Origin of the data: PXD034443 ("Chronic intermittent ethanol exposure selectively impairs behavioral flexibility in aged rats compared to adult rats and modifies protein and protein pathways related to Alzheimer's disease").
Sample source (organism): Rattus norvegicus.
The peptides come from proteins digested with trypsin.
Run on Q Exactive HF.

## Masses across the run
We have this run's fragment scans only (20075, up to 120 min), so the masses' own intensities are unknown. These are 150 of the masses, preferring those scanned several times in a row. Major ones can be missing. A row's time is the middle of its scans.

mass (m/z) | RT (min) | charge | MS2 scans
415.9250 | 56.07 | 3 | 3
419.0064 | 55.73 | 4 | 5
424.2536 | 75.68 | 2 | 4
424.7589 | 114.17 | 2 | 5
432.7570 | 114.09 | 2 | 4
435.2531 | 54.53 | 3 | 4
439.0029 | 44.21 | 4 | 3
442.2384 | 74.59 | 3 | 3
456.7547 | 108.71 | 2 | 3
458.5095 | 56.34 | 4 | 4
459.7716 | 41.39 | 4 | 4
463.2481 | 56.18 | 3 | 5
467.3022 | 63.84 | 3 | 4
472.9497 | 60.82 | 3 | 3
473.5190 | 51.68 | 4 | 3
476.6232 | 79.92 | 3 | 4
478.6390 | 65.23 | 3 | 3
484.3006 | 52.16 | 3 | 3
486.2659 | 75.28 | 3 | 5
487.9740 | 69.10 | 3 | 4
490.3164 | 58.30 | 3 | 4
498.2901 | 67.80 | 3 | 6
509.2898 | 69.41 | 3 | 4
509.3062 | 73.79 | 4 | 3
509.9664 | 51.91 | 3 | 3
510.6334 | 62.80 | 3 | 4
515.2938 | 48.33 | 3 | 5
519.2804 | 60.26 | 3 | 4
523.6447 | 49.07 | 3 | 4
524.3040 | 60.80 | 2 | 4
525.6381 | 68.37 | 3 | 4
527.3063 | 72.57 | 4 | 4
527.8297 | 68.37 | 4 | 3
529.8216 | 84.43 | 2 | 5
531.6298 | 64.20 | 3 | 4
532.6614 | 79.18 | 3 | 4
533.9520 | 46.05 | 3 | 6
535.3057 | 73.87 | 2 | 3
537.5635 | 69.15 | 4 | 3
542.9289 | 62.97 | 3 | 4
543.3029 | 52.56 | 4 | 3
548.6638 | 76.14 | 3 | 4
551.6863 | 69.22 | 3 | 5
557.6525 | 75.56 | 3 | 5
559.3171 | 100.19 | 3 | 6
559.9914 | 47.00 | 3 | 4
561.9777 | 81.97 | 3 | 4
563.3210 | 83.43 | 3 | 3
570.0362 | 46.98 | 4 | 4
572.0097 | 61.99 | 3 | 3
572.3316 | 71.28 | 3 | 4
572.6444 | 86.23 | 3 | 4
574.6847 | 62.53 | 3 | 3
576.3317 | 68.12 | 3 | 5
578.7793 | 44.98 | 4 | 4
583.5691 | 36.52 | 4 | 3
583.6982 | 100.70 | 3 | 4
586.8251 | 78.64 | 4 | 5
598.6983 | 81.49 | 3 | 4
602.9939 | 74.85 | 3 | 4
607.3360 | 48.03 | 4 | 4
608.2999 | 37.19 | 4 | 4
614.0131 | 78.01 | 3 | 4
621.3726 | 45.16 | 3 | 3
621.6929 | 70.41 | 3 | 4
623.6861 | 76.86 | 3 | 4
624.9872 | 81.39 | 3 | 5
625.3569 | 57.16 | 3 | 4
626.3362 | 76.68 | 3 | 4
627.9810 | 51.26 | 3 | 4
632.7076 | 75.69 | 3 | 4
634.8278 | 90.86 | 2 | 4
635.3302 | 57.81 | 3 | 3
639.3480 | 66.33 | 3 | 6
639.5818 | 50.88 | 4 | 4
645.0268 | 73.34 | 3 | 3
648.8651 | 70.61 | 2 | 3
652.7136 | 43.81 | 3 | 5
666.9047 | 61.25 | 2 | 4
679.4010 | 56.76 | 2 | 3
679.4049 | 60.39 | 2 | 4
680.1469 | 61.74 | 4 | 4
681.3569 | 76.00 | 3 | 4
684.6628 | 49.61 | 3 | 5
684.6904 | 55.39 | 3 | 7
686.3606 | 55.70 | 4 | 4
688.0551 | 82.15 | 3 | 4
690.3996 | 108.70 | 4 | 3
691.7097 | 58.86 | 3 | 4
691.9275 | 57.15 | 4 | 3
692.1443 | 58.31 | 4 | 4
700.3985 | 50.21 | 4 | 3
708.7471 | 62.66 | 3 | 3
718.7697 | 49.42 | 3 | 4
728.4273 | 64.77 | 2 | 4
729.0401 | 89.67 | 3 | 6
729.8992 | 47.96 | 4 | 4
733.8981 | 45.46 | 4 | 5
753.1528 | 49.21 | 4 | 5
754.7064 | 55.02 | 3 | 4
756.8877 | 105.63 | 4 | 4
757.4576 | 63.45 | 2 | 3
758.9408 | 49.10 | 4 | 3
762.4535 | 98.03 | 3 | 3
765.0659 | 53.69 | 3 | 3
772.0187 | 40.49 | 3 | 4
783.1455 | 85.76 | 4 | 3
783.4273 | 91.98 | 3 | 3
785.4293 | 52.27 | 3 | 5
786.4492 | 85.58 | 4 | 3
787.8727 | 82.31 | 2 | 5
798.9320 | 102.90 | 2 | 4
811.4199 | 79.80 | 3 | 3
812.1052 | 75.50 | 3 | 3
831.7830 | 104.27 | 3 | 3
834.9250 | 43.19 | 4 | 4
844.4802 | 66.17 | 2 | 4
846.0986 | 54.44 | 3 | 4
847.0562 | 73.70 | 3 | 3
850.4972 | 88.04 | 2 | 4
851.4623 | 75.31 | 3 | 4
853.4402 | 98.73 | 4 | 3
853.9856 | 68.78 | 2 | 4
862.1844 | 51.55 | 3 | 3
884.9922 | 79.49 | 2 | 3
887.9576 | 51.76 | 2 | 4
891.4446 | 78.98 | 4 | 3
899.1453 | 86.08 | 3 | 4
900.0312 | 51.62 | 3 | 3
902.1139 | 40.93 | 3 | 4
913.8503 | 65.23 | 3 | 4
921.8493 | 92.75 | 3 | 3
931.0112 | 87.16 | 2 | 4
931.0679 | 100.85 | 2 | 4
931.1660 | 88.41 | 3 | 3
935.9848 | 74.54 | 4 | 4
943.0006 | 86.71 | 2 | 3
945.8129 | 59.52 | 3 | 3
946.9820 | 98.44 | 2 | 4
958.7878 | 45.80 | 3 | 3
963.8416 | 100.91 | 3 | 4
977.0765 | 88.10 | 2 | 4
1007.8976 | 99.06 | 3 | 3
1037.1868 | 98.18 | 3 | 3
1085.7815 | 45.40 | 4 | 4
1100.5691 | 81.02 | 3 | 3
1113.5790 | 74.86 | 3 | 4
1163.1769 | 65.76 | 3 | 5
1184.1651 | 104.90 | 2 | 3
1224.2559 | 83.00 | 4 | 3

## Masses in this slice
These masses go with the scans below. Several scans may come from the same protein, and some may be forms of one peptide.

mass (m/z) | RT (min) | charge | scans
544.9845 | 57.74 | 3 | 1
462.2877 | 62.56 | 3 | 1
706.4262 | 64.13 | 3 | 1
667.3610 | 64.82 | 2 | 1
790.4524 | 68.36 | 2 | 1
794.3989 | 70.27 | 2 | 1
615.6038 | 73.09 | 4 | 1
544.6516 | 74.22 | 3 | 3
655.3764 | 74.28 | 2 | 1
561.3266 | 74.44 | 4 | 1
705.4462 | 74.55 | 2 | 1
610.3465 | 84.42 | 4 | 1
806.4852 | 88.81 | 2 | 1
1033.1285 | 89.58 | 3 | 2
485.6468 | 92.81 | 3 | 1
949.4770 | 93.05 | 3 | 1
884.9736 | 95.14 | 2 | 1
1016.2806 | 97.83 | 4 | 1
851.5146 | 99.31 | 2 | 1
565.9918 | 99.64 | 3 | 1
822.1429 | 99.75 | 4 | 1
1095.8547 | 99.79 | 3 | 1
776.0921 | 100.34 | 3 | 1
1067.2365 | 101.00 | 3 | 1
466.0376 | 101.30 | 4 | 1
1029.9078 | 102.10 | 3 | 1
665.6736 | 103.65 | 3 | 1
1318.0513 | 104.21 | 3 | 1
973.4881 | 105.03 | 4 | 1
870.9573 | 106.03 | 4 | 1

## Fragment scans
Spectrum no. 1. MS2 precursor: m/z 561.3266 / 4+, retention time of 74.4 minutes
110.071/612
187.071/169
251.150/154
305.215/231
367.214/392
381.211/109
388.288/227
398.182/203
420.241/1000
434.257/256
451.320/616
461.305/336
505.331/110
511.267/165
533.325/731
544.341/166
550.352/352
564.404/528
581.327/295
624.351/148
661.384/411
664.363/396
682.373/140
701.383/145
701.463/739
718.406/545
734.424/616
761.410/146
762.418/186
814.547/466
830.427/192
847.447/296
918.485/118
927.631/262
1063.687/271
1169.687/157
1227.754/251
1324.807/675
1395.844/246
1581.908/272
Fragment annotation:
451.32 → y1
564.40 → y2
701.46 → y3
814.55 → y4
927.63 → y5
1227.75 → y7
1324.81 → y8
1395.84 → y9
1581.91 → y11
420.24 → b1
533.33 → b2
661.38 → b3
718.41 → b4
847.45 → b5
918.49 → b6
701.38 → b4-17
830.43 → b5-17
762.42 → b11-18^2+
505.33 → a2
187.07 → int GE
251.15 → int HL
398.18 → int PYH
511.27 → int PYHL
624.35 → int PYHLL
761.41 → int PYHLLH
110.07 → imm H
305.22 → intact tag
Proposed peptides:
1) (tmtpro)-DLQGEAPYHLLHLK(tmtpro): 0.99
From: Spectrin repeat containing nuclear envelope protein 1 (Syne1, A0ABK0LEP2)

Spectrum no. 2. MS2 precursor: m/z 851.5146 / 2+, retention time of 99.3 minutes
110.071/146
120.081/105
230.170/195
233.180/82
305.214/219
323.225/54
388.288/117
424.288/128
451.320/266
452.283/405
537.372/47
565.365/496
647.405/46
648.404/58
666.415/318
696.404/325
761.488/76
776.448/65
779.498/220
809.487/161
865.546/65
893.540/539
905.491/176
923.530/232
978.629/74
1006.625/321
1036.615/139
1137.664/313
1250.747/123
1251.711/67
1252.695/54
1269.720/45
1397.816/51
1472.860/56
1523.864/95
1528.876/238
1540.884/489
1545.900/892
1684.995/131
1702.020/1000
Fragment annotation:
451.32 → y1
696.40 → y3
809.49 → y4
923.53 → y5
1036.62 → y6
1250.75 → y8
452.28 → b1
565.37 → b2
666.42 → b3
779.50 → b4
893.54 → b5
1006.63 → b6
1137.66 → b7
1251.71 → b8
648.40 → b3-18
761.49 → b4-18
424.29 → a1
537.37 → a2
865.55 → a5
978.63 → a6
1702.02 → parent
120.08 → imm F
305.21 → intact tag
Proposed peptides:
1) (tmtpro)-FLTLNIMNK(tmtpro): 0.99
From: Prolyl endopeptidase-like (Prepl, Q5HZA6)

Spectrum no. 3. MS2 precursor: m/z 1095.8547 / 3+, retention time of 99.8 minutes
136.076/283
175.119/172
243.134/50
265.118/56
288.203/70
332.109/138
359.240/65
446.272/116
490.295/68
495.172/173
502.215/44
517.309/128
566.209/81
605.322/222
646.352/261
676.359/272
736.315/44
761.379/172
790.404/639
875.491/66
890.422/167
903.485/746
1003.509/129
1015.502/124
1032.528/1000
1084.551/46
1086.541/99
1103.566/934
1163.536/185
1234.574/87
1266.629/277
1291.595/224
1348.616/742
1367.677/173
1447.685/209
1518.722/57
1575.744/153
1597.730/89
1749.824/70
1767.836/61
Fragment annotation:
175.12 → y1
288.20 → y2
359.24 → y3
446.27 → y4
517.31 → y5
646.35 → y6
761.38 → y7
890.42 → y8
1003.51 → y9
1163.54 → y10
1234.57 → y11
1291.60 → y12
1348.62 → y13
1447.69 → y14
1518.72 → y15
1575.74 → y16
490.30 → b2
605.32 → b3
676.36 → b4
790.40 → b5
903.49 → b6
1032.53 → b7
1103.57 → b8
1266.63 → b9
1367.68 → b10
1597.73 → b12
1767.84 → b14
1015.50 → b7-17
1086.54 → b8-17
1749.82 → b14-18
875.49 → a6
243.13 → int LE
265.12 → int YT
332.11 → int TDD
495.17 → int YTDD
136.08 → imm Y
Proposed peptides:
1) (tmtpro)-GQDANLEAYTDDLGAVGGAC(cam)LEDEASALR: 0.99
From: WD repeat domain phosphoinositide-interacting protein 2 (Wipi2, Q6AY57)

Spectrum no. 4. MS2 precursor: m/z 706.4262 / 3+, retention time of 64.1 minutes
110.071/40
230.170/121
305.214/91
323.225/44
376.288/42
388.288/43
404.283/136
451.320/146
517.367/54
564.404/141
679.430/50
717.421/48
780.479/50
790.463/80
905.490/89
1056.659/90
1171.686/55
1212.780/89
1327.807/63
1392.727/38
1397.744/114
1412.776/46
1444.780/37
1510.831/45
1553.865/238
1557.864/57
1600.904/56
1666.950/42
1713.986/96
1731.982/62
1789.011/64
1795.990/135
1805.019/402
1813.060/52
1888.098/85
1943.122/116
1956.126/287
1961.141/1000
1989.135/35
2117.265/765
Fragment annotation:
451.32 → y1
564.40 → y2
679.43 → y3
780.48 → y4
1212.78 → y5
1327.81 → y6
1600.90 → y9
1713.99 → y10
404.28 → b1
517.37 → b2
790.46 → b5
905.49 → b6
1553.87 → b9
1666.95 → b10
376.29 → a1
2117.27 → parent
305.21 → intact tag
Proposed peptides:
1) (tmtpro)-VLSADDK(tmtpro)TN(deam)IK(tmtpro): 0.99
From: Hemoglobin subunit alpha-1/2 (Hba1, P01946) (or a close relative)

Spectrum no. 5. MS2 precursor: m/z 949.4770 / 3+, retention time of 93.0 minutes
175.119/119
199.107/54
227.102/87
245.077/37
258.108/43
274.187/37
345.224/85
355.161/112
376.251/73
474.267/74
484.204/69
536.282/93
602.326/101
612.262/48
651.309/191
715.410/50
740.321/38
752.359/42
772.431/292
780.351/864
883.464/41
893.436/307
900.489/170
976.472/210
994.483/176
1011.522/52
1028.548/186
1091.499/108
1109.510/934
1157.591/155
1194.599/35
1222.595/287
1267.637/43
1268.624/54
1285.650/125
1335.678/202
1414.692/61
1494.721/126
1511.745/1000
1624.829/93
Fragment annotation:
175.12 → y1
274.19 → y2
345.22 → y3
474.27 → y4
602.33 → y5
715.41 → y6
772.43 → y7
900.49 → y8
1028.55 → y9
1157.59 → y10
1285.65 → y11
1414.69 → y12
1511.75 → y13
1624.83 → y14
376.25 → b1
536.28 → b2
651.31 → b3
780.35 → b4
893.44 → b5
994.48 → b6
1109.51 → b7
1222.60 → b8
1335.68 → b9
883.46 → y8-17
1011.52 → y9-17
1267.64 → y11-18
1268.62 → y11-17
1494.72 → y13-17
976.47 → b6-18
1091.50 → b7-18
752.36 → a4
1194.60 → a8
199.11 → int PE-28
227.10 → int PE
245.08 → int DE
258.11 → int EQ
355.16 → int PEQ
484.20 → int PEQE
612.26 → int PEQEQ
740.32 → int PEQEQQ
Proposed peptides:
1) (tmtpro)-AC(cam)DELTDILPEQEQQGLQEAVR: 0.99
From: Spectrin repeat containing nuclear envelope protein 1 (Syne1, A0ABK0LEP2)

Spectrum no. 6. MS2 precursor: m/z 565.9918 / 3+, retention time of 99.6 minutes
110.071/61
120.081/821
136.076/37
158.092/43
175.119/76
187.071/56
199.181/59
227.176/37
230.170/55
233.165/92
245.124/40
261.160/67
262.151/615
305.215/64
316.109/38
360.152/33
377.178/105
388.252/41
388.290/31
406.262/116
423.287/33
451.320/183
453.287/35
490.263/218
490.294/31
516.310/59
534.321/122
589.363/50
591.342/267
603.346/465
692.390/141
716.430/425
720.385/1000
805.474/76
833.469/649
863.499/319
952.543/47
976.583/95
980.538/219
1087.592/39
Fragment annotation:
175.12 → y1
262.15 → y2
377.18 → y3
490.26 → y4
603.35 → y5
716.43 → y6
863.50 → y7
976.58 → y8
406.26 → b1
534.32 → b2
591.34 → b3
720.39 → b4
833.47 → b5
980.54 → b6
158.09 → y1-17
245.12 → y2-17
360.15 → y3-17
516.31 → b2-18
692.39 → a4
805.47 → a5
952.54 → a6
187.07 → int GE
199.18 → int LL-28
227.18 → int LL
233.17 → int LF-28
261.16 → int LF
120.08 → imm F
305.22 → intact tag
Proposed peptides:
1) (tmtpro)-TQGELFLLLDSR: 0.99
From: SKI2 subunit of superkiller complex (Skic2, A0ABK0KVJ4)

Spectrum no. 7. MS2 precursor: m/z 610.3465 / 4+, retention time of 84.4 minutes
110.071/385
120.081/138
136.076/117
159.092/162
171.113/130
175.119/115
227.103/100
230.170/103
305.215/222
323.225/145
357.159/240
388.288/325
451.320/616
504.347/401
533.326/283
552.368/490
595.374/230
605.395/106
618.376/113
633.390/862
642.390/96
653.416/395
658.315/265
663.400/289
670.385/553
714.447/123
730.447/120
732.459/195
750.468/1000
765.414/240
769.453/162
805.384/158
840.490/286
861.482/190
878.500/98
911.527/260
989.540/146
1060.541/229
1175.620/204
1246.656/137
Fragment annotation:
451.32 → y1
552.37 → y2
653.42 → y3
750.47 → y4
504.35 → b2
633.39 → b3
730.45 → b4
861.48 → b5
989.54 → b6
1175.62 → b7
1246.66 → b8
732.46 → y4-18
605.40 → a3
227.10 → int EP
357.16 → int PMQ
159.09 → imm W
305.22 → intact tag
Proposed peptides:
1) K(tmtpro)AEPMQWASLELPTTK(tmtpro): 0.98
From: Cysteine and histidine-rich domain-containing protein 1 (Chordc1, D4A4T9)

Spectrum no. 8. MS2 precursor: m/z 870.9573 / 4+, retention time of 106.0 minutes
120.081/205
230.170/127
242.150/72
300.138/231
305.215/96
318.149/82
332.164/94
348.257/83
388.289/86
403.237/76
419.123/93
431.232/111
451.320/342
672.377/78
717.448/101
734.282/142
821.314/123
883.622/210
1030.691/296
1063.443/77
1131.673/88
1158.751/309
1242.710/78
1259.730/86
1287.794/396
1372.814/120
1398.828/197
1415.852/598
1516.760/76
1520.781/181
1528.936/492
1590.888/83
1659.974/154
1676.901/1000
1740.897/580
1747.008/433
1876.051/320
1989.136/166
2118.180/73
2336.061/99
Fragment annotation:
451.32 → y1
883.62 → y2
1030.69 → y3
1158.75 → y4
1287.79 → y5
1415.85 → y6
1528.94 → y7
1659.97 → y8
1747.01 → y9
1876.05 → y10
1989.14 → y11
2118.18 → y12
318.15 → b3
431.23 → b4
672.38 → b6
1398.83 → y6-17
300.14 → b3-18
403.24 → a4
242.15 → int LQ
332.16 → int SMI
419.12 → int C(cam)EE
734.28 → int PAFC(cam)EE
120.08 → imm F
305.22 → intact tag
Proposed peptides:
1) VSMILQSPAFC(cam)EELESMIQEQFK(tmtpro)K(tmtpro): 0.99
From: Alpha-adducin (Add1, Q63028)

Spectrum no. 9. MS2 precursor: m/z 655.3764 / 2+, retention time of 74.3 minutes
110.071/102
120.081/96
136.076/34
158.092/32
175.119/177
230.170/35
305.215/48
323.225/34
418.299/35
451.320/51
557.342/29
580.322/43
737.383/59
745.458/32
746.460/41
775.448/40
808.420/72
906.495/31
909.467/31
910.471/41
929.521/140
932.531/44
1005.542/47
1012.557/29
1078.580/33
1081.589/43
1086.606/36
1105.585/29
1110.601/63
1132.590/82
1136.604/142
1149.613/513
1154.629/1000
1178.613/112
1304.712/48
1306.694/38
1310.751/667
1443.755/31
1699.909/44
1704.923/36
Fragment annotation:
175.12 → y1
745.46 → y7
737.38 → b4
808.42 → b5
909.47 → b6
158.09 → y1-17
305.22 → intact tag
Proposed peptides:
1) (tmtpro)-METAATLLR: 0.90
From: SKI2 subunit of superkiller complex (Skic2, A0ABK0KVJ4)

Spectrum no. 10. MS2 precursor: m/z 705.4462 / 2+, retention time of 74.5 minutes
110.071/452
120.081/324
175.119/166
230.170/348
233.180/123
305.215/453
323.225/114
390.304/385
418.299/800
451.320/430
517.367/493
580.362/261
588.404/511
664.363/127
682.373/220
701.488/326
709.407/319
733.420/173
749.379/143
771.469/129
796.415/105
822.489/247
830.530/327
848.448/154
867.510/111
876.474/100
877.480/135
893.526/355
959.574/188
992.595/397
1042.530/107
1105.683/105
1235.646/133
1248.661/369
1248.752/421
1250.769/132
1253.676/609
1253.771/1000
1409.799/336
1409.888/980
Fragment annotation:
451.32 → y1
580.36 → y2
709.41 → y3
822.49 → y4
893.53 → y5
992.60 → y6
418.30 → b1
517.37 → b2
588.40 → b3
701.49 → b4
830.53 → b5
959.57 → b6
390.30 → a1
1409.89 → parent
305.22 → intact tag
Proposed peptides:
1) (tmtpro)-IVALEEK(tmtpro): 0.95
2) (tmtpro)-LVAIEEK(tmtpro): 0.05
Leucine and isoleucine cannot be told apart here.
From: Spectrin repeat containing nuclear envelope protein 1 (Syne1, A0ABK0LEP2)

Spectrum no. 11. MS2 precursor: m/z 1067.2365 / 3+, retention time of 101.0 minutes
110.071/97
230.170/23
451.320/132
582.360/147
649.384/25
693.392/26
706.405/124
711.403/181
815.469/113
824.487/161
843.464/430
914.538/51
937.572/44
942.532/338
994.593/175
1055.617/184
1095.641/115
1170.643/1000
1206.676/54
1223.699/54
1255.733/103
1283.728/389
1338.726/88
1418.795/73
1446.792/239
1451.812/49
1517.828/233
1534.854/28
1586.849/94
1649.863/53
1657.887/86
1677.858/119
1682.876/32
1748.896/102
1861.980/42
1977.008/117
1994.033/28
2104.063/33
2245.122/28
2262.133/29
Fragment annotation:
451.32 → y1
582.36 → y2
711.40 → y3
824.49 → y4
937.57 → y5
994.59 → y6
1095.64 → y7
1223.70 → y8
1338.73 → y9
1451.81 → y10
1682.88 → y12
649.38 → b4
706.41 → b5
843.46 → b6
942.53 → b7
1055.62 → b8
1170.64 → b9
1283.73 → b10
1446.79 → b11
1517.83 → b12
1677.86 → b13
1748.90 → b14
1861.98 → b15
1977.01 → b16
693.39 → y3-18
1206.68 → y8-17
2245.12 → b19-18
815.47 → a6
914.54 → a7
1255.73 → a10
1418.80 → a11
1649.86 → a13
110.07 → imm H
Proposed peptides:
1) (tmtpro)-AATTGHVIDIYAC(cam)ALDQTGLLEMK(tmtpro): 0.99
From: Protein transport protein SEC23 (Sec23a, F7F6X6)

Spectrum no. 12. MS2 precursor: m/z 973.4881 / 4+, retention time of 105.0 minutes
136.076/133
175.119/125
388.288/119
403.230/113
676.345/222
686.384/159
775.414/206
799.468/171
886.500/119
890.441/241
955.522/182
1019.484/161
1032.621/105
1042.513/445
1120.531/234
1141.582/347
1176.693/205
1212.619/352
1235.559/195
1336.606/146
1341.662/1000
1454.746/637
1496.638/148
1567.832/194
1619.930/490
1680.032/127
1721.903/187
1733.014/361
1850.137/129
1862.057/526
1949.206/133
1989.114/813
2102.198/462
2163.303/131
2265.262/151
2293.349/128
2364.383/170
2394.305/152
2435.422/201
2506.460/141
Fragment annotation:
175.12 → y1
403.23 → y3
676.35 → y5
775.41 → y6
890.44 → y7
1019.48 → y8
1120.53 → y9
1235.56 → y10
1336.61 → y11
1496.64 → y12
686.38 → b3
799.47 → b4
886.50 → b5
1619.93 → b9
1733.01 → b10
1862.06 → b11
955.52 → b6-18
136.08 → imm Y
Proposed peptides:
1) (tmtpro)-FFSLSSVDK(tmtpro)LEQIYEC(cam)TDTEDVC(cam)IVER: 0.99
From: WD repeat domain phosphoinositide-interacting protein 2 (Wipi2, Q6AY57)

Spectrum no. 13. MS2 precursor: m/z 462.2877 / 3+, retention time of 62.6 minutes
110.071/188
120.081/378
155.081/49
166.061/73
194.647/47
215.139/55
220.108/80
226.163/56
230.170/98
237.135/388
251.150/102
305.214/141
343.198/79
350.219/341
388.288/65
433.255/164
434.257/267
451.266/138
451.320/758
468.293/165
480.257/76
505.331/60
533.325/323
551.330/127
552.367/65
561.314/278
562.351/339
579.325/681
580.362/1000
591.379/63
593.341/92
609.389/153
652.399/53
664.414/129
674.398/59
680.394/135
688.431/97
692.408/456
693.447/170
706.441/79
Fragment annotation:
451.32 → y1
226.16 → y1^2+
580.36 → y2
693.45 → y3
237.14 → b2
350.22 → b3
451.27 → b4
579.33 → b5
692.41 → b6
562.35 → y2-18
433.26 → b4-18
561.31 → b5-18
674.40 → b6-18
551.33 → a5
664.41 → a6
215.14 → int LT
251.15 → int HL
343.20 → int LTQ
480.26 → int HLTQ
110.07 → imm H
305.21 → intact tag
Proposed peptides:
1) VHLTQLLEK(tmtpro): 0.99
From: Phytanoyl-CoA hydroxylase-interacting protein-like (Phyhipl, Q6AYN4)

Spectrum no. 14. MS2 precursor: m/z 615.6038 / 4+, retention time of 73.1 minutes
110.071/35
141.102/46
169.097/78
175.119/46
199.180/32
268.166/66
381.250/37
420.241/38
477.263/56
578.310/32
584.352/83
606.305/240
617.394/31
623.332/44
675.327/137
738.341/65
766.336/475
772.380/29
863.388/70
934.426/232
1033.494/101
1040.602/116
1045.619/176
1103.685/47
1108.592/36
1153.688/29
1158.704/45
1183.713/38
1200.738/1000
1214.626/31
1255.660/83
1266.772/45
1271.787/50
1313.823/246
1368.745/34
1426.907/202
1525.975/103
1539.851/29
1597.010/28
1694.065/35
Fragment annotation:
175.12 → y1
584.35 → y5
1103.69 → y7
1200.74 → y8
1313.82 → y9
1426.91 → y10
1525.98 → y11
1597.01 → y12
1694.07 → y13
420.24 → b1
477.26 → b2
606.31 → b3
766.34 → b4
863.39 → b5
934.43 → b6
1033.49 → b7
1183.71 → y8-17
578.31 → a3
738.34 → a4
141.10 → int PA-28
169.10 → int PA
268.17 → int PAV
381.25 → int PAVI
617.39 → int PSK(tmtpro)
Proposed peptides:
1) (tmtpro)-DGEC(cam)PAVIIPSK(tmtpro)PLAQR: 0.99
From: Choline transporter-like protein 2 (Slc44a2, B4F795)

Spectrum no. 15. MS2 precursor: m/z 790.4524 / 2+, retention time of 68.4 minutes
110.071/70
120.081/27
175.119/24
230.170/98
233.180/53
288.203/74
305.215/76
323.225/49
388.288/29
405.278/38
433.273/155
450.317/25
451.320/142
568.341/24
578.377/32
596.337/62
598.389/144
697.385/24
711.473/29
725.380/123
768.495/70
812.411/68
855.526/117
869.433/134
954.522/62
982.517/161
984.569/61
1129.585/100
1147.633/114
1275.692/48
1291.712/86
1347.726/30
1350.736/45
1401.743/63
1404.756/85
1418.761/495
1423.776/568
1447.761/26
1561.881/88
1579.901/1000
Fragment annotation:
451.32 → y1
598.39 → y2
711.47 → y3
768.50 → y4
855.53 → y5
984.57 → y6
1147.63 → y7
433.27 → b1
596.34 → b2
725.38 → b3
812.41 → b4
869.43 → b5
982.52 → b6
1129.59 → b7
405.28 → a1
568.34 → a2
697.39 → a3
954.52 → a6
1579.90 → parent
120.08 → imm F
305.22 → intact tag
Proposed peptides:
1) (tmtpro)-QYESGIFK(tmtpro): 0.99
From: Uridine 5'-monophosphate synthase (Umps, A0ABK0M2N2)

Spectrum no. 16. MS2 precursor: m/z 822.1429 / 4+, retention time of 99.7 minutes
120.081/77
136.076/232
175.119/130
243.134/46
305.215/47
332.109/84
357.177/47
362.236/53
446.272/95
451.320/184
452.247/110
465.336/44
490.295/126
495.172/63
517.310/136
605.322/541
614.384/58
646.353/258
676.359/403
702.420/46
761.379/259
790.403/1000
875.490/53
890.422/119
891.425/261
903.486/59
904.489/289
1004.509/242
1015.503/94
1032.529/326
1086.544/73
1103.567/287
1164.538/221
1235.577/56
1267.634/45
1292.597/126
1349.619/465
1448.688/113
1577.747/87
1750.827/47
The same neutral mass as scan 3, in a different charge state and at about the same time. The peaks in common include scan 3's b7, b8, y1, y4, y5, y6, y7 and y8.
Fragment annotation:
175.12 → y1
446.27 → y4
517.31 → y5
646.35 → y6
761.38 → y7
890.42 → y8
362.24 → b1
490.30 → b2
605.32 → b3
676.36 → b4
790.40 → b5
903.49 → b6
1032.53 → b7
1103.57 → b8
1015.50 → b7-17
1086.54 → b8-17
875.49 → a6
243.13 → int LE
332.11 → int TDD
357.18 → int NLE
495.17 → int YTDD
136.08 → imm Y
305.22 → intact tag
Proposed peptides:
1) (tmtpro)-GQDANLEAYTDDLGAVGGAC(cam)LEDEASALR: 0.99
From: WD repeat domain phosphoinositide-interacting protein 2 (Wipi2, Q6AY57)

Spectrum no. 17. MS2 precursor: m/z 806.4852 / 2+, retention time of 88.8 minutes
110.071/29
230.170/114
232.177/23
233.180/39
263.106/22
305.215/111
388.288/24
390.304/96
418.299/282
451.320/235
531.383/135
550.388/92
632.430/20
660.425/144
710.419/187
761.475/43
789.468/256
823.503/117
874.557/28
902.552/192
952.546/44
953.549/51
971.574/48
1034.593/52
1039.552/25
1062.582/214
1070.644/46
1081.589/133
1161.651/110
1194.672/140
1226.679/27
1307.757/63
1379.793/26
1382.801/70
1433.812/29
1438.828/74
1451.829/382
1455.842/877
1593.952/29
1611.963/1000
Fragment annotation:
451.32 → y1
550.39 → y2
710.42 → y3
823.50 → y4
952.55 → y5
1081.59 → y6
1194.67 → y7
418.30 → b1
531.38 → b2
660.43 → b3
789.47 → b4
902.55 → b5
1062.58 → b6
1161.65 → b7
390.30 → a1
632.43 → a3
761.48 → a4
874.56 → a5
1034.59 → a6
1611.96 → parent
305.22 → intact tag
953.55 → y5 isotope
Proposed peptides:
1) (tmtpro)-LIEELC(cam)VK(tmtpro): 0.99
From: Spectrin repeat containing nuclear envelope protein 1 (Syne1, A0ABK0LEP2)

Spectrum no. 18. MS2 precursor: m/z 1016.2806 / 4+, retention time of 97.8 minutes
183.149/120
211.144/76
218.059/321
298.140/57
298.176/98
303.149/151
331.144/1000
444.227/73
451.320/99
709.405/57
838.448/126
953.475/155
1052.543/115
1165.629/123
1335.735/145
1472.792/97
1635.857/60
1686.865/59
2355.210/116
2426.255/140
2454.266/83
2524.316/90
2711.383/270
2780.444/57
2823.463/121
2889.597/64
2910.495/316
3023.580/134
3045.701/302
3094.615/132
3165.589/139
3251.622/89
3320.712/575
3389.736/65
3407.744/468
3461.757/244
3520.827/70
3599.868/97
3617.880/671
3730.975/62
Fragment annotation:
451.32 → y1
709.41 → y3
838.45 → y4
953.48 → y5
1052.54 → y6
1165.63 → y7
1335.74 → y9
1472.79 → y10
1635.86 → y11
Proposed peptides:
1) (tmtpro)-C(cam)GLLPISPEALSLGEVAYHDYHGILVDEEEK(tmtpro): 0.90
From: Alpha-adducin (Add1, Q63028)

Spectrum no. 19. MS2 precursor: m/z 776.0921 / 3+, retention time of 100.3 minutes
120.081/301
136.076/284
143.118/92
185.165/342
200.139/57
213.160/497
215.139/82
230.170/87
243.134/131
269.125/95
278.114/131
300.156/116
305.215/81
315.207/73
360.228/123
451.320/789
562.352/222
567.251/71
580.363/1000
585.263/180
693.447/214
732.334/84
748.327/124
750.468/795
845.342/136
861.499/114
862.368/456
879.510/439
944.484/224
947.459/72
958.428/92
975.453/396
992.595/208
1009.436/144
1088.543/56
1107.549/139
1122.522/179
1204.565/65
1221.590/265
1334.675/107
Fragment annotation:
451.32 → y1
750.47 → y4
992.60 → y6
1221.59 → b8
1334.68 → b9
1204.57 → b8-17
300.16 → int PTT
305.22 → intact tag
Proposed peptides:
1) (tmtpro)-AEPM(ox)QWASLELPTTK(tmtpro): 0.65
2) (tmtpro)-AEPM(ox)QWASLLEPTTK(tmtpro): 0.20
Two adjacent residues could be the other way round.
From: Cysteine and histidine-rich domain-containing protein 1 (Chordc1, D4A4T9), if the peptide is right

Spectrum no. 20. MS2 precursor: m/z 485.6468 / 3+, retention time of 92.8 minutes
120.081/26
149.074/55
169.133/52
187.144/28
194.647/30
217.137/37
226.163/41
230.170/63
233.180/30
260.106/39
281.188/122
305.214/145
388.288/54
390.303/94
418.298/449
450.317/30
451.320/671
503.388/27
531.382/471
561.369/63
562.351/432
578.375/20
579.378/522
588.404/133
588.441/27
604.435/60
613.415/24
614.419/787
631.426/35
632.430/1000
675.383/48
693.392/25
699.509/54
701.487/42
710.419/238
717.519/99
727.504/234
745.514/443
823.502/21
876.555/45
Fragment annotation:
451.32 → y1
226.16 → y1^2+
579.38 → y2
710.42 → y3
823.50 → y4
418.30 → b1
531.38 → b2
632.43 → b3
745.51 → b4
876.56 → b5
561.37 → y2-18
562.35 → y2-17
693.39 → y3-17
614.42 → b3-18
727.50 → b4-18
390.30 → a1
503.39 → a2
604.44 → a3
717.52 → a4
260.11 → int MQ
305.21 → intact tag
Proposed peptides:
1) (tmtpro)-LLTLMQK(tmtpro): 0.99
From: Uridine 5'-monophosphate synthase (Umps, A0ABK0M2N2)

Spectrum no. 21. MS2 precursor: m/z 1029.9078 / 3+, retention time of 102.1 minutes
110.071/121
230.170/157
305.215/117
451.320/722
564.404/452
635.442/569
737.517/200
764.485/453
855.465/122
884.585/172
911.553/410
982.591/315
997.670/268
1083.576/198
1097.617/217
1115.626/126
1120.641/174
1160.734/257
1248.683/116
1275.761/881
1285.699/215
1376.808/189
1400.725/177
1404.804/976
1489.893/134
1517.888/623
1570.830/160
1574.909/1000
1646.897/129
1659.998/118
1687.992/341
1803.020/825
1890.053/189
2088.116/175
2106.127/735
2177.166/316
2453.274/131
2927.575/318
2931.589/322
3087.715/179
Fragment annotation:
451.32 → y1
564.40 → y2
635.44 → y3
764.49 → y4
911.55 → y5
982.59 → y6
1097.62 → y7
1285.70 → y9
1400.73 → y10
1570.83 → y12
737.52 → b1
884.59 → b2
997.67 → b3
1160.73 → b4
1275.76 → b5
1404.80 → b6
1517.89 → b7
1574.91 → b8
1687.99 → b9
1803.02 → b10
1890.05 → b11
2106.13 → b13
2177.17 → b14
2453.27 → b16
2088.12 → b13-18
1376.81 → a6
1489.89 → a7
1660.00 → a9
3087.72 → parent
305.22 → intact tag
Proposed peptides:
1) (tmtpro)-K(tmtpro)FLYDELGLDSTDAFEALK(tmtpro): 0.99
From: Prolyl endopeptidase-like (Prepl, Q5HZA6)

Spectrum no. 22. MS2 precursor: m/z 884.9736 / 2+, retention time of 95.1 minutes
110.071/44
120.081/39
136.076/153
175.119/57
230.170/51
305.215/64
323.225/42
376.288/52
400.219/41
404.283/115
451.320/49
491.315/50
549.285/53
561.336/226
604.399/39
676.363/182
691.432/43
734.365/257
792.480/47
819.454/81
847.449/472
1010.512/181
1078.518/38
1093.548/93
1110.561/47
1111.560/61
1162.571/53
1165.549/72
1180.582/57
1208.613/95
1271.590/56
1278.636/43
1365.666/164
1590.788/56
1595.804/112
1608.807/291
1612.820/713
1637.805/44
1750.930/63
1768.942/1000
Fragment annotation:
175.12 → y1
561.34 → y5
676.36 → y6
1078.52 → y9
1165.55 → y10
1278.64 → y11
1365.67 → y12
404.28 → b1
491.32 → b2
604.40 → b3
691.43 → b4
792.48 → b5
1208.61 → b8
376.29 → a1
1768.94 → parent
305.22 → intact tag
Proposed peptides:
1) (tmtpro)-VSLSTWDDVLSSR: 0.99
From: Spectrin repeat containing nuclear envelope protein 1 (Syne1, A0ABK0LEP2)

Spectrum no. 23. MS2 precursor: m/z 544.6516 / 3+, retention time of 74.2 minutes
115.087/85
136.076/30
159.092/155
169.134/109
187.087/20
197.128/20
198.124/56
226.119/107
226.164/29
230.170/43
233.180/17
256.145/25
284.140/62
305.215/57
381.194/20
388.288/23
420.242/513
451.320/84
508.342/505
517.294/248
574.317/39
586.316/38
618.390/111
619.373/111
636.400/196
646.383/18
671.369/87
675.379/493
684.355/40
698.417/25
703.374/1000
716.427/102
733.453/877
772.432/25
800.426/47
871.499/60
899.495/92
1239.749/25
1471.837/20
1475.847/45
Fragment annotation:
451.32 → y1
226.16 → y1^2+
508.34 → y2
636.40 → y3
733.45 → y4
420.24 → b1
517.29 → b2
703.37 → b3
800.43 → b4
899.50 → b5
618.39 → y3-18
619.37 → y3-17
716.43 → y4-17
675.38 → a3
772.43 → a4
871.50 → a5
169.13 → int PV-28
197.13 → int PV
198.12 → int PQ-28
226.12 → int PQ
256.15 → int PW-28
284.14 → int PW
381.19 → int PWP
159.09 → imm W
305.22 → intact tag
Proposed peptides:
1) (tmtpro)-DPWPVPQGK(tmtpro): 0.99
From: Protein transport protein SEC23 (Sec23a, F7F6X6)

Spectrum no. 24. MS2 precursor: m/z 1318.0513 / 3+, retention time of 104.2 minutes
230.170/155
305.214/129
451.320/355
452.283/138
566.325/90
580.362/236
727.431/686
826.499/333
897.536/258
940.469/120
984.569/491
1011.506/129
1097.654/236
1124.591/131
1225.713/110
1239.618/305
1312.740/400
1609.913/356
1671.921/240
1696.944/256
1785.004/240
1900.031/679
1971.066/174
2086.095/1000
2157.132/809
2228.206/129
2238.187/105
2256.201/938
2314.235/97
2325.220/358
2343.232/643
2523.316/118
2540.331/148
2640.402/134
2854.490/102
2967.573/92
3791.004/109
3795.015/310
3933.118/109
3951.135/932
Fragment annotation:
451.32 → y1
580.36 → y2
727.43 → y3
826.50 → y4
897.54 → y5
984.57 → y6
1097.65 → y7
1225.71 → y8
1312.74 → y9
1609.91 → y12
1696.94 → y13
452.28 → b1
566.33 → b2
940.47 → b6
1011.51 → b7
1124.59 → b8
1239.62 → b9
1671.92 → b10
1785.00 → b11
1900.03 → b12
1971.07 → b13
2086.10 → b14
2157.13 → b15
2256.20 → b16
2343.23 → b17
2640.40 → b20
2238.19 → b16-18
2325.22 → b17-18
2523.32 → b19-18
2228.21 → a16
305.21 → intact tag
Proposed peptides:
1) (tmtpro)-FNGSTEALDK(tmtpro)LDADAVSPTVSQLSAVFEK(tmtpro): 0.99
From: Neurabin-2 (Ppp1r9b, O35274)

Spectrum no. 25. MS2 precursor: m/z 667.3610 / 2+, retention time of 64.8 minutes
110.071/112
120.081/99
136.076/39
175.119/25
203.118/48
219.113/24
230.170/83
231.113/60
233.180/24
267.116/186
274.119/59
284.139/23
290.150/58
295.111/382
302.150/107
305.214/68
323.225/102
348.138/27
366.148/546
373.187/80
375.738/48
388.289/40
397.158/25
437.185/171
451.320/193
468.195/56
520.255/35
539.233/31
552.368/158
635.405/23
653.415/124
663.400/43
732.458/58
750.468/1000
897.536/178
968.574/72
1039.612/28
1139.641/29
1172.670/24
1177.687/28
Fragment annotation:
451.32 → y1
552.37 → y2
653.42 → y3
750.47 → y4
375.74 → y4^2+
897.54 → y5
968.57 → y6
1039.61 → y7
295.11 → b2
366.15 → b3
437.19 → b4
635.41 → y3-18
732.46 → y4-18
231.11 → b2-64
302.15 → b3-64
348.14 → b3-18
373.19 → b4-64
520.26 → b5-64
267.12 → a2
219.11 → int FA
290.15 → int FAA
120.08 → imm F
305.21 → intact tag
Proposed peptides:
1) M(ox)FAAFPTTK(tmtpro): 0.99
From: Hemoglobin subunit alpha-1/2 (Hba1, P01946) (or a close relative)

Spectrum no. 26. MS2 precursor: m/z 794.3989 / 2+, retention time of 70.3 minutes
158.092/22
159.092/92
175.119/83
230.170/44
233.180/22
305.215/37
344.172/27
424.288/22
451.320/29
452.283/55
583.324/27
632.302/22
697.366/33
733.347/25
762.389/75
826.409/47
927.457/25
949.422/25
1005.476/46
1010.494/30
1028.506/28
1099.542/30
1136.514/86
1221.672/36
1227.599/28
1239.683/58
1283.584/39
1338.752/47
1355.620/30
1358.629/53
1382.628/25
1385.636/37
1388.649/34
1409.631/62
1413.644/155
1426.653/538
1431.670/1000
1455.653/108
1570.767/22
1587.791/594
Fragment annotation:
175.12 → y1
762.39 → y6
1005.48 → y8
1136.51 → y9
452.28 → b1
583.32 → b2
697.37 → b3
826.41 → b4
927.46 → b5
1028.51 → b6
1099.54 → b7
1227.60 → b8
158.09 → y1-17
344.17 → y2-17
1010.49 → b6-18
424.29 → a1
1587.79 → parent
159.09 → imm W
305.22 → intact tag
Proposed peptides:
1) (tmtpro)-FMNETTAQWR: 0.99
From: Spectrin repeat containing nuclear envelope protein 1 (Syne1, A0ABK0LEP2)

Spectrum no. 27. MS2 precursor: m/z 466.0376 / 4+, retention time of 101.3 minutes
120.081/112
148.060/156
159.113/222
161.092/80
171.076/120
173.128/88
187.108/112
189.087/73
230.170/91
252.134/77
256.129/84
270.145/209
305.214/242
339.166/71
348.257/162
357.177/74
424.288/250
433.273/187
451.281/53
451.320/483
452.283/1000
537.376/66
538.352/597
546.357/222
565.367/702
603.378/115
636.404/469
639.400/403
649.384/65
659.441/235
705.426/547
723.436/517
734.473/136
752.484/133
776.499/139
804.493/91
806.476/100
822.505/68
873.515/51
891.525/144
Fragment annotation:
451.32 → y1
538.35 → y2
639.40 → y3
752.48 → y4
705.43 → y11^2+
452.28 → b1
565.37 → b2
636.40 → b3
723.44 → b4
822.51 → b5
734.47 → y4-18
804.49 → b5-18
891.53 → b6-18
424.29 → a1
537.38 → a2
159.11 → int SV-28
161.09 → int ST-28
171.08 → int ST-18
187.11 → int SV
189.09 → int ST
120.08 → imm F
305.21 → intact tag
Proposed peptides:
1) (tmtpro)-FLASVSTVLTSK(tmtpro): 0.99
From: Hemoglobin subunit alpha-1/2 (Hba1, P01946) (or a close relative)

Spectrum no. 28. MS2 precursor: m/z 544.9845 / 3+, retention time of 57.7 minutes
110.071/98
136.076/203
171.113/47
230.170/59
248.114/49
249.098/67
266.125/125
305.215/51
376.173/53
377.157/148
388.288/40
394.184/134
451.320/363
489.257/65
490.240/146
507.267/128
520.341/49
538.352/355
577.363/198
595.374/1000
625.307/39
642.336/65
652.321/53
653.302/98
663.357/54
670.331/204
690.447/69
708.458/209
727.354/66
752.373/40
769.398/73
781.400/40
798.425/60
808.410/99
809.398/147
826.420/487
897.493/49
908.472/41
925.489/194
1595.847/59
Fragment annotation:
451.32 → y1
538.35 → y2
595.37 → y3
708.46 → y4
266.13 → b2
394.18 → b3
507.27 → b4
670.33 → b5
769.40 → b6
826.42 → b7
925.49 → b8
520.34 → y2-18
577.36 → y3-18
690.45 → y4-18
248.11 → b2-18
249.10 → b2-17
376.17 → b3-18
377.16 → b3-17
489.26 → b4-18
490.24 → b4-17
652.32 → b5-18
653.30 → b5-17
752.37 → b6-17
808.41 → b7-18
809.40 → b7-17
642.34 → a5
798.43 → a7
897.49 → a8
171.11 → int LG
110.07 → imm H
136.08 → imm Y
305.22 → intact tag
Proposed peptides:
1) QHQLYVGVLGSK(tmtpro): 0.99
From: N(G),N(G)-dimethylarginine dimethylaminohydrolase 1 (Ddah1, O08557)

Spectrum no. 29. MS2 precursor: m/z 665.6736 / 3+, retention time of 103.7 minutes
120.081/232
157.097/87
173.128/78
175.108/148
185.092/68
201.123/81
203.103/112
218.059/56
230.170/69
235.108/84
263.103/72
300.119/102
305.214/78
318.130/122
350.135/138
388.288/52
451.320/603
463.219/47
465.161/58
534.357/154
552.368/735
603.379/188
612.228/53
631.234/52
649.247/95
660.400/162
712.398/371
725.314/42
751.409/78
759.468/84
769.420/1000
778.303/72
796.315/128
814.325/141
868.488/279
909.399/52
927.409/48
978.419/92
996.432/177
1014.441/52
Fragment annotation:
451.32 → y1
552.37 → y2
712.40 → y3
769.42 → y4
868.49 → y5
203.10 → b2
318.13 → b3
814.33 → b7
927.41 → b8
1014.44 → b9
534.36 → y2-18
751.41 → y4-18
185.09 → b2-18
300.12 → b3-18
649.25 → b6-18
796.32 → b7-18
909.40 → b8-18
996.43 → b9-18
175.11 → a2
157.10 → int VG
173.13 → int LS-28
201.12 → int LS
218.06 → int GC(cam)
235.11 → int FS
263.10 → int DF
350.14 → int DFS
463.22 → int SDFL
465.16 → int DFSD
120.08 → imm F
305.21 → intact tag
Proposed peptides:
1) TTDFSDFLSIVGC(cam)TK(tmtpro): 0.99
From: Cysteine and histidine-rich domain-containing protein 1 (Chordc1, D4A4T9)

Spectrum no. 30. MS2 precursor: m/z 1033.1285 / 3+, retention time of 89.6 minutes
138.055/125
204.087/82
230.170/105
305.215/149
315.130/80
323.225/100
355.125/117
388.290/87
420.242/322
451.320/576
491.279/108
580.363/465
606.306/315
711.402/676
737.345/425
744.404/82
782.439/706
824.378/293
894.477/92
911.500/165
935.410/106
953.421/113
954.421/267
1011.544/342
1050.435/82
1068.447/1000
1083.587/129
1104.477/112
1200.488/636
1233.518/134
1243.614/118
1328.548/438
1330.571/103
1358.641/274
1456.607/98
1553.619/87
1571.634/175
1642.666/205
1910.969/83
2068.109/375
Fragment annotation: none made
Proposed peptides: no confident match

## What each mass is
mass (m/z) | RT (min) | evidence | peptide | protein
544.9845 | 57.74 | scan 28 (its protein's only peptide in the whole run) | QHQLYVGVLGSK(tmtpro) | Ddah1 (rests on one peptide)
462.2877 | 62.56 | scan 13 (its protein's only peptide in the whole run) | VHLTQLLEK(tmtpro) | Phyhipl (rests on one peptide)
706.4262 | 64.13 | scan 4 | (tmtpro)-VLSADDK(tmtpro)TN(deam)IK(tmtpro) | Hba1 (or a close relative)
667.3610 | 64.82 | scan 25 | M(ox)FAAFPTTK(tmtpro) | Hba1 (or a close relative)
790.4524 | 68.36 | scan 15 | (tmtpro)-QYESGIFK(tmtpro) | Umps
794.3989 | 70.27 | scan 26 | (tmtpro)-FMNETTAQWR | Syne1
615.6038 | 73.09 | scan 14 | (tmtpro)-DGEC(cam)PAVIIPSK(tmtpro)PLAQR | Slc44a2
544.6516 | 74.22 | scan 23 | (tmtpro)-DPWPVPQGK(tmtpro) | Sec23a
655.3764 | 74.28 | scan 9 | (tmtpro)-METAATLLR | Skic2
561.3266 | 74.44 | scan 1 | (tmtpro)-DLQGEAPYHLLHLK(tmtpro) | Syne1
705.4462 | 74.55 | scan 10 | (tmtpro)-IVALEEK(tmtpro) | Syne1
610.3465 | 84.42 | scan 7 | K(tmtpro)AEPMQWASLELPTTK(tmtpro) | Chordc1
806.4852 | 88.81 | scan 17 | (tmtpro)-LIEELC(cam)VK(tmtpro) | Syne1
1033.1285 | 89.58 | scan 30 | not assigned | -
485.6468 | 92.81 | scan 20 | (tmtpro)-LLTLMQK(tmtpro) | Umps
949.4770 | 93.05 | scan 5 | (tmtpro)-AC(cam)DELTDILPEQEQQGLQEAVR | Syne1
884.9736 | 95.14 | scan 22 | (tmtpro)-VSLSTWDDVLSSR | Syne1
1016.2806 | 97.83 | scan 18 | (tmtpro)-C(cam)GLLPISPEALSLGEVAYHDYHGILVDEEEK(tmtpro) | Add1
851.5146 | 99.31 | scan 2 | (tmtpro)-FLTLNIMNK(tmtpro) | Prepl
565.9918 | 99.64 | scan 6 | (tmtpro)-TQGELFLLLDSR | Skic2
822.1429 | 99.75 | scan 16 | (tmtpro)-GQDANLEAYTDDLGAVGGAC(cam)LEDEASALR | Wipi2
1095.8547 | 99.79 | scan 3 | (tmtpro)-GQDANLEAYTDDLGAVGGAC(cam)LEDEASALR | Wipi2
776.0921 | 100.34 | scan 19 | (tmtpro)-AEPM(ox)QWASLELPTTK(tmtpro) (uncertain) | Chordc1, if the peptide is right
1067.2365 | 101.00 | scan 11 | (tmtpro)-AATTGHVIDIYAC(cam)ALDQTGLLEMK(tmtpro) | Sec23a
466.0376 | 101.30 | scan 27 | (tmtpro)-FLASVSTVLTSK(tmtpro) | Hba1 (or a close relative)
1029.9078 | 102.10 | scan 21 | (tmtpro)-K(tmtpro)FLYDELGLDSTDAFEALK(tmtpro) | Prepl
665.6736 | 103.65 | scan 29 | TTDFSDFLSIVGC(cam)TK(tmtpro) | Chordc1
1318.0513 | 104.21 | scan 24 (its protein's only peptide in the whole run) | (tmtpro)-FNGSTEALDK(tmtpro)LDADAVSPTVSQLSAVFEK(tmtpro) | Ppp1r9b (rests on one peptide)
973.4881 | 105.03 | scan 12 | (tmtpro)-FFSLSSVDK(tmtpro)LEQIYEC(cam)TDTEDVC(cam)IVER | Wipi2
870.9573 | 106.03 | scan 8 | VSMILQSPAFC(cam)EELESMIQEQFK(tmtpro)K(tmtpro) | Add1

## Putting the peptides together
- Scans 1, 5, 10, 17, 22 and 26: 6 peptides of Spectrin repeat containing nuclear envelope protein 1 (Syne1, A0ABK0LEP2). These scans cover residues 576-585, 971-992, 1000-1013, 1070-1077, 2182-2194 and 5147-5153 of its 8820 residues.
- Scans 2 and 21: 2 peptides of Prolyl endopeptidase-like (Prepl, Q5HZA6). These scans cover residues 263-271 and 703-721 of its 726 residues.
- Scans 3, 12 and 16: 2 peptides of WD repeat domain phosphoinositide-interacting protein 2 (Wipi2, Q6AY57). These scans cover residues 37-63 and 402-430 of its 445 residues.
- Scans 4, 25 and 27: 3 peptides of Hemoglobin subunit alpha-1/2 (Hba1, P01946). These scans cover residues 2-12, 33-41 and 129-140 of its 142 residues.
- Scans 6 and 9: 2 peptides of SKI2 subunit of superkiller complex (Skic2, A0ABK0KVJ4). These scans cover residues 496-507 and 1224-1232 of its 1244 residues.
- Scans 7 and 29: 2 peptides of Cysteine and histidine-rich domain-containing protein 1 (Chordc1, D4A4T9). These scans cover residues 47-61 and 306-321 of its 331 residues. Scan 19 may belong here too.
- Scans 8 and 18: 2 peptides of Alpha-adducin (Add1, Q63028). These scans cover residues 58-81 and 253-283 of its 735 residues.
- Scans 11 and 23: 2 peptides of Protein transport protein SEC23 (Sec23a, F7F6X6). These scans cover residues 250-258 and 338-361 of its 765 residues.
- Scans 15 and 20: 2 peptides of Uridine 5'-monophosphate synthase (Umps, A0ABK0M2N2). These scans cover residues 243-249 and 325-332 of its 494 residues.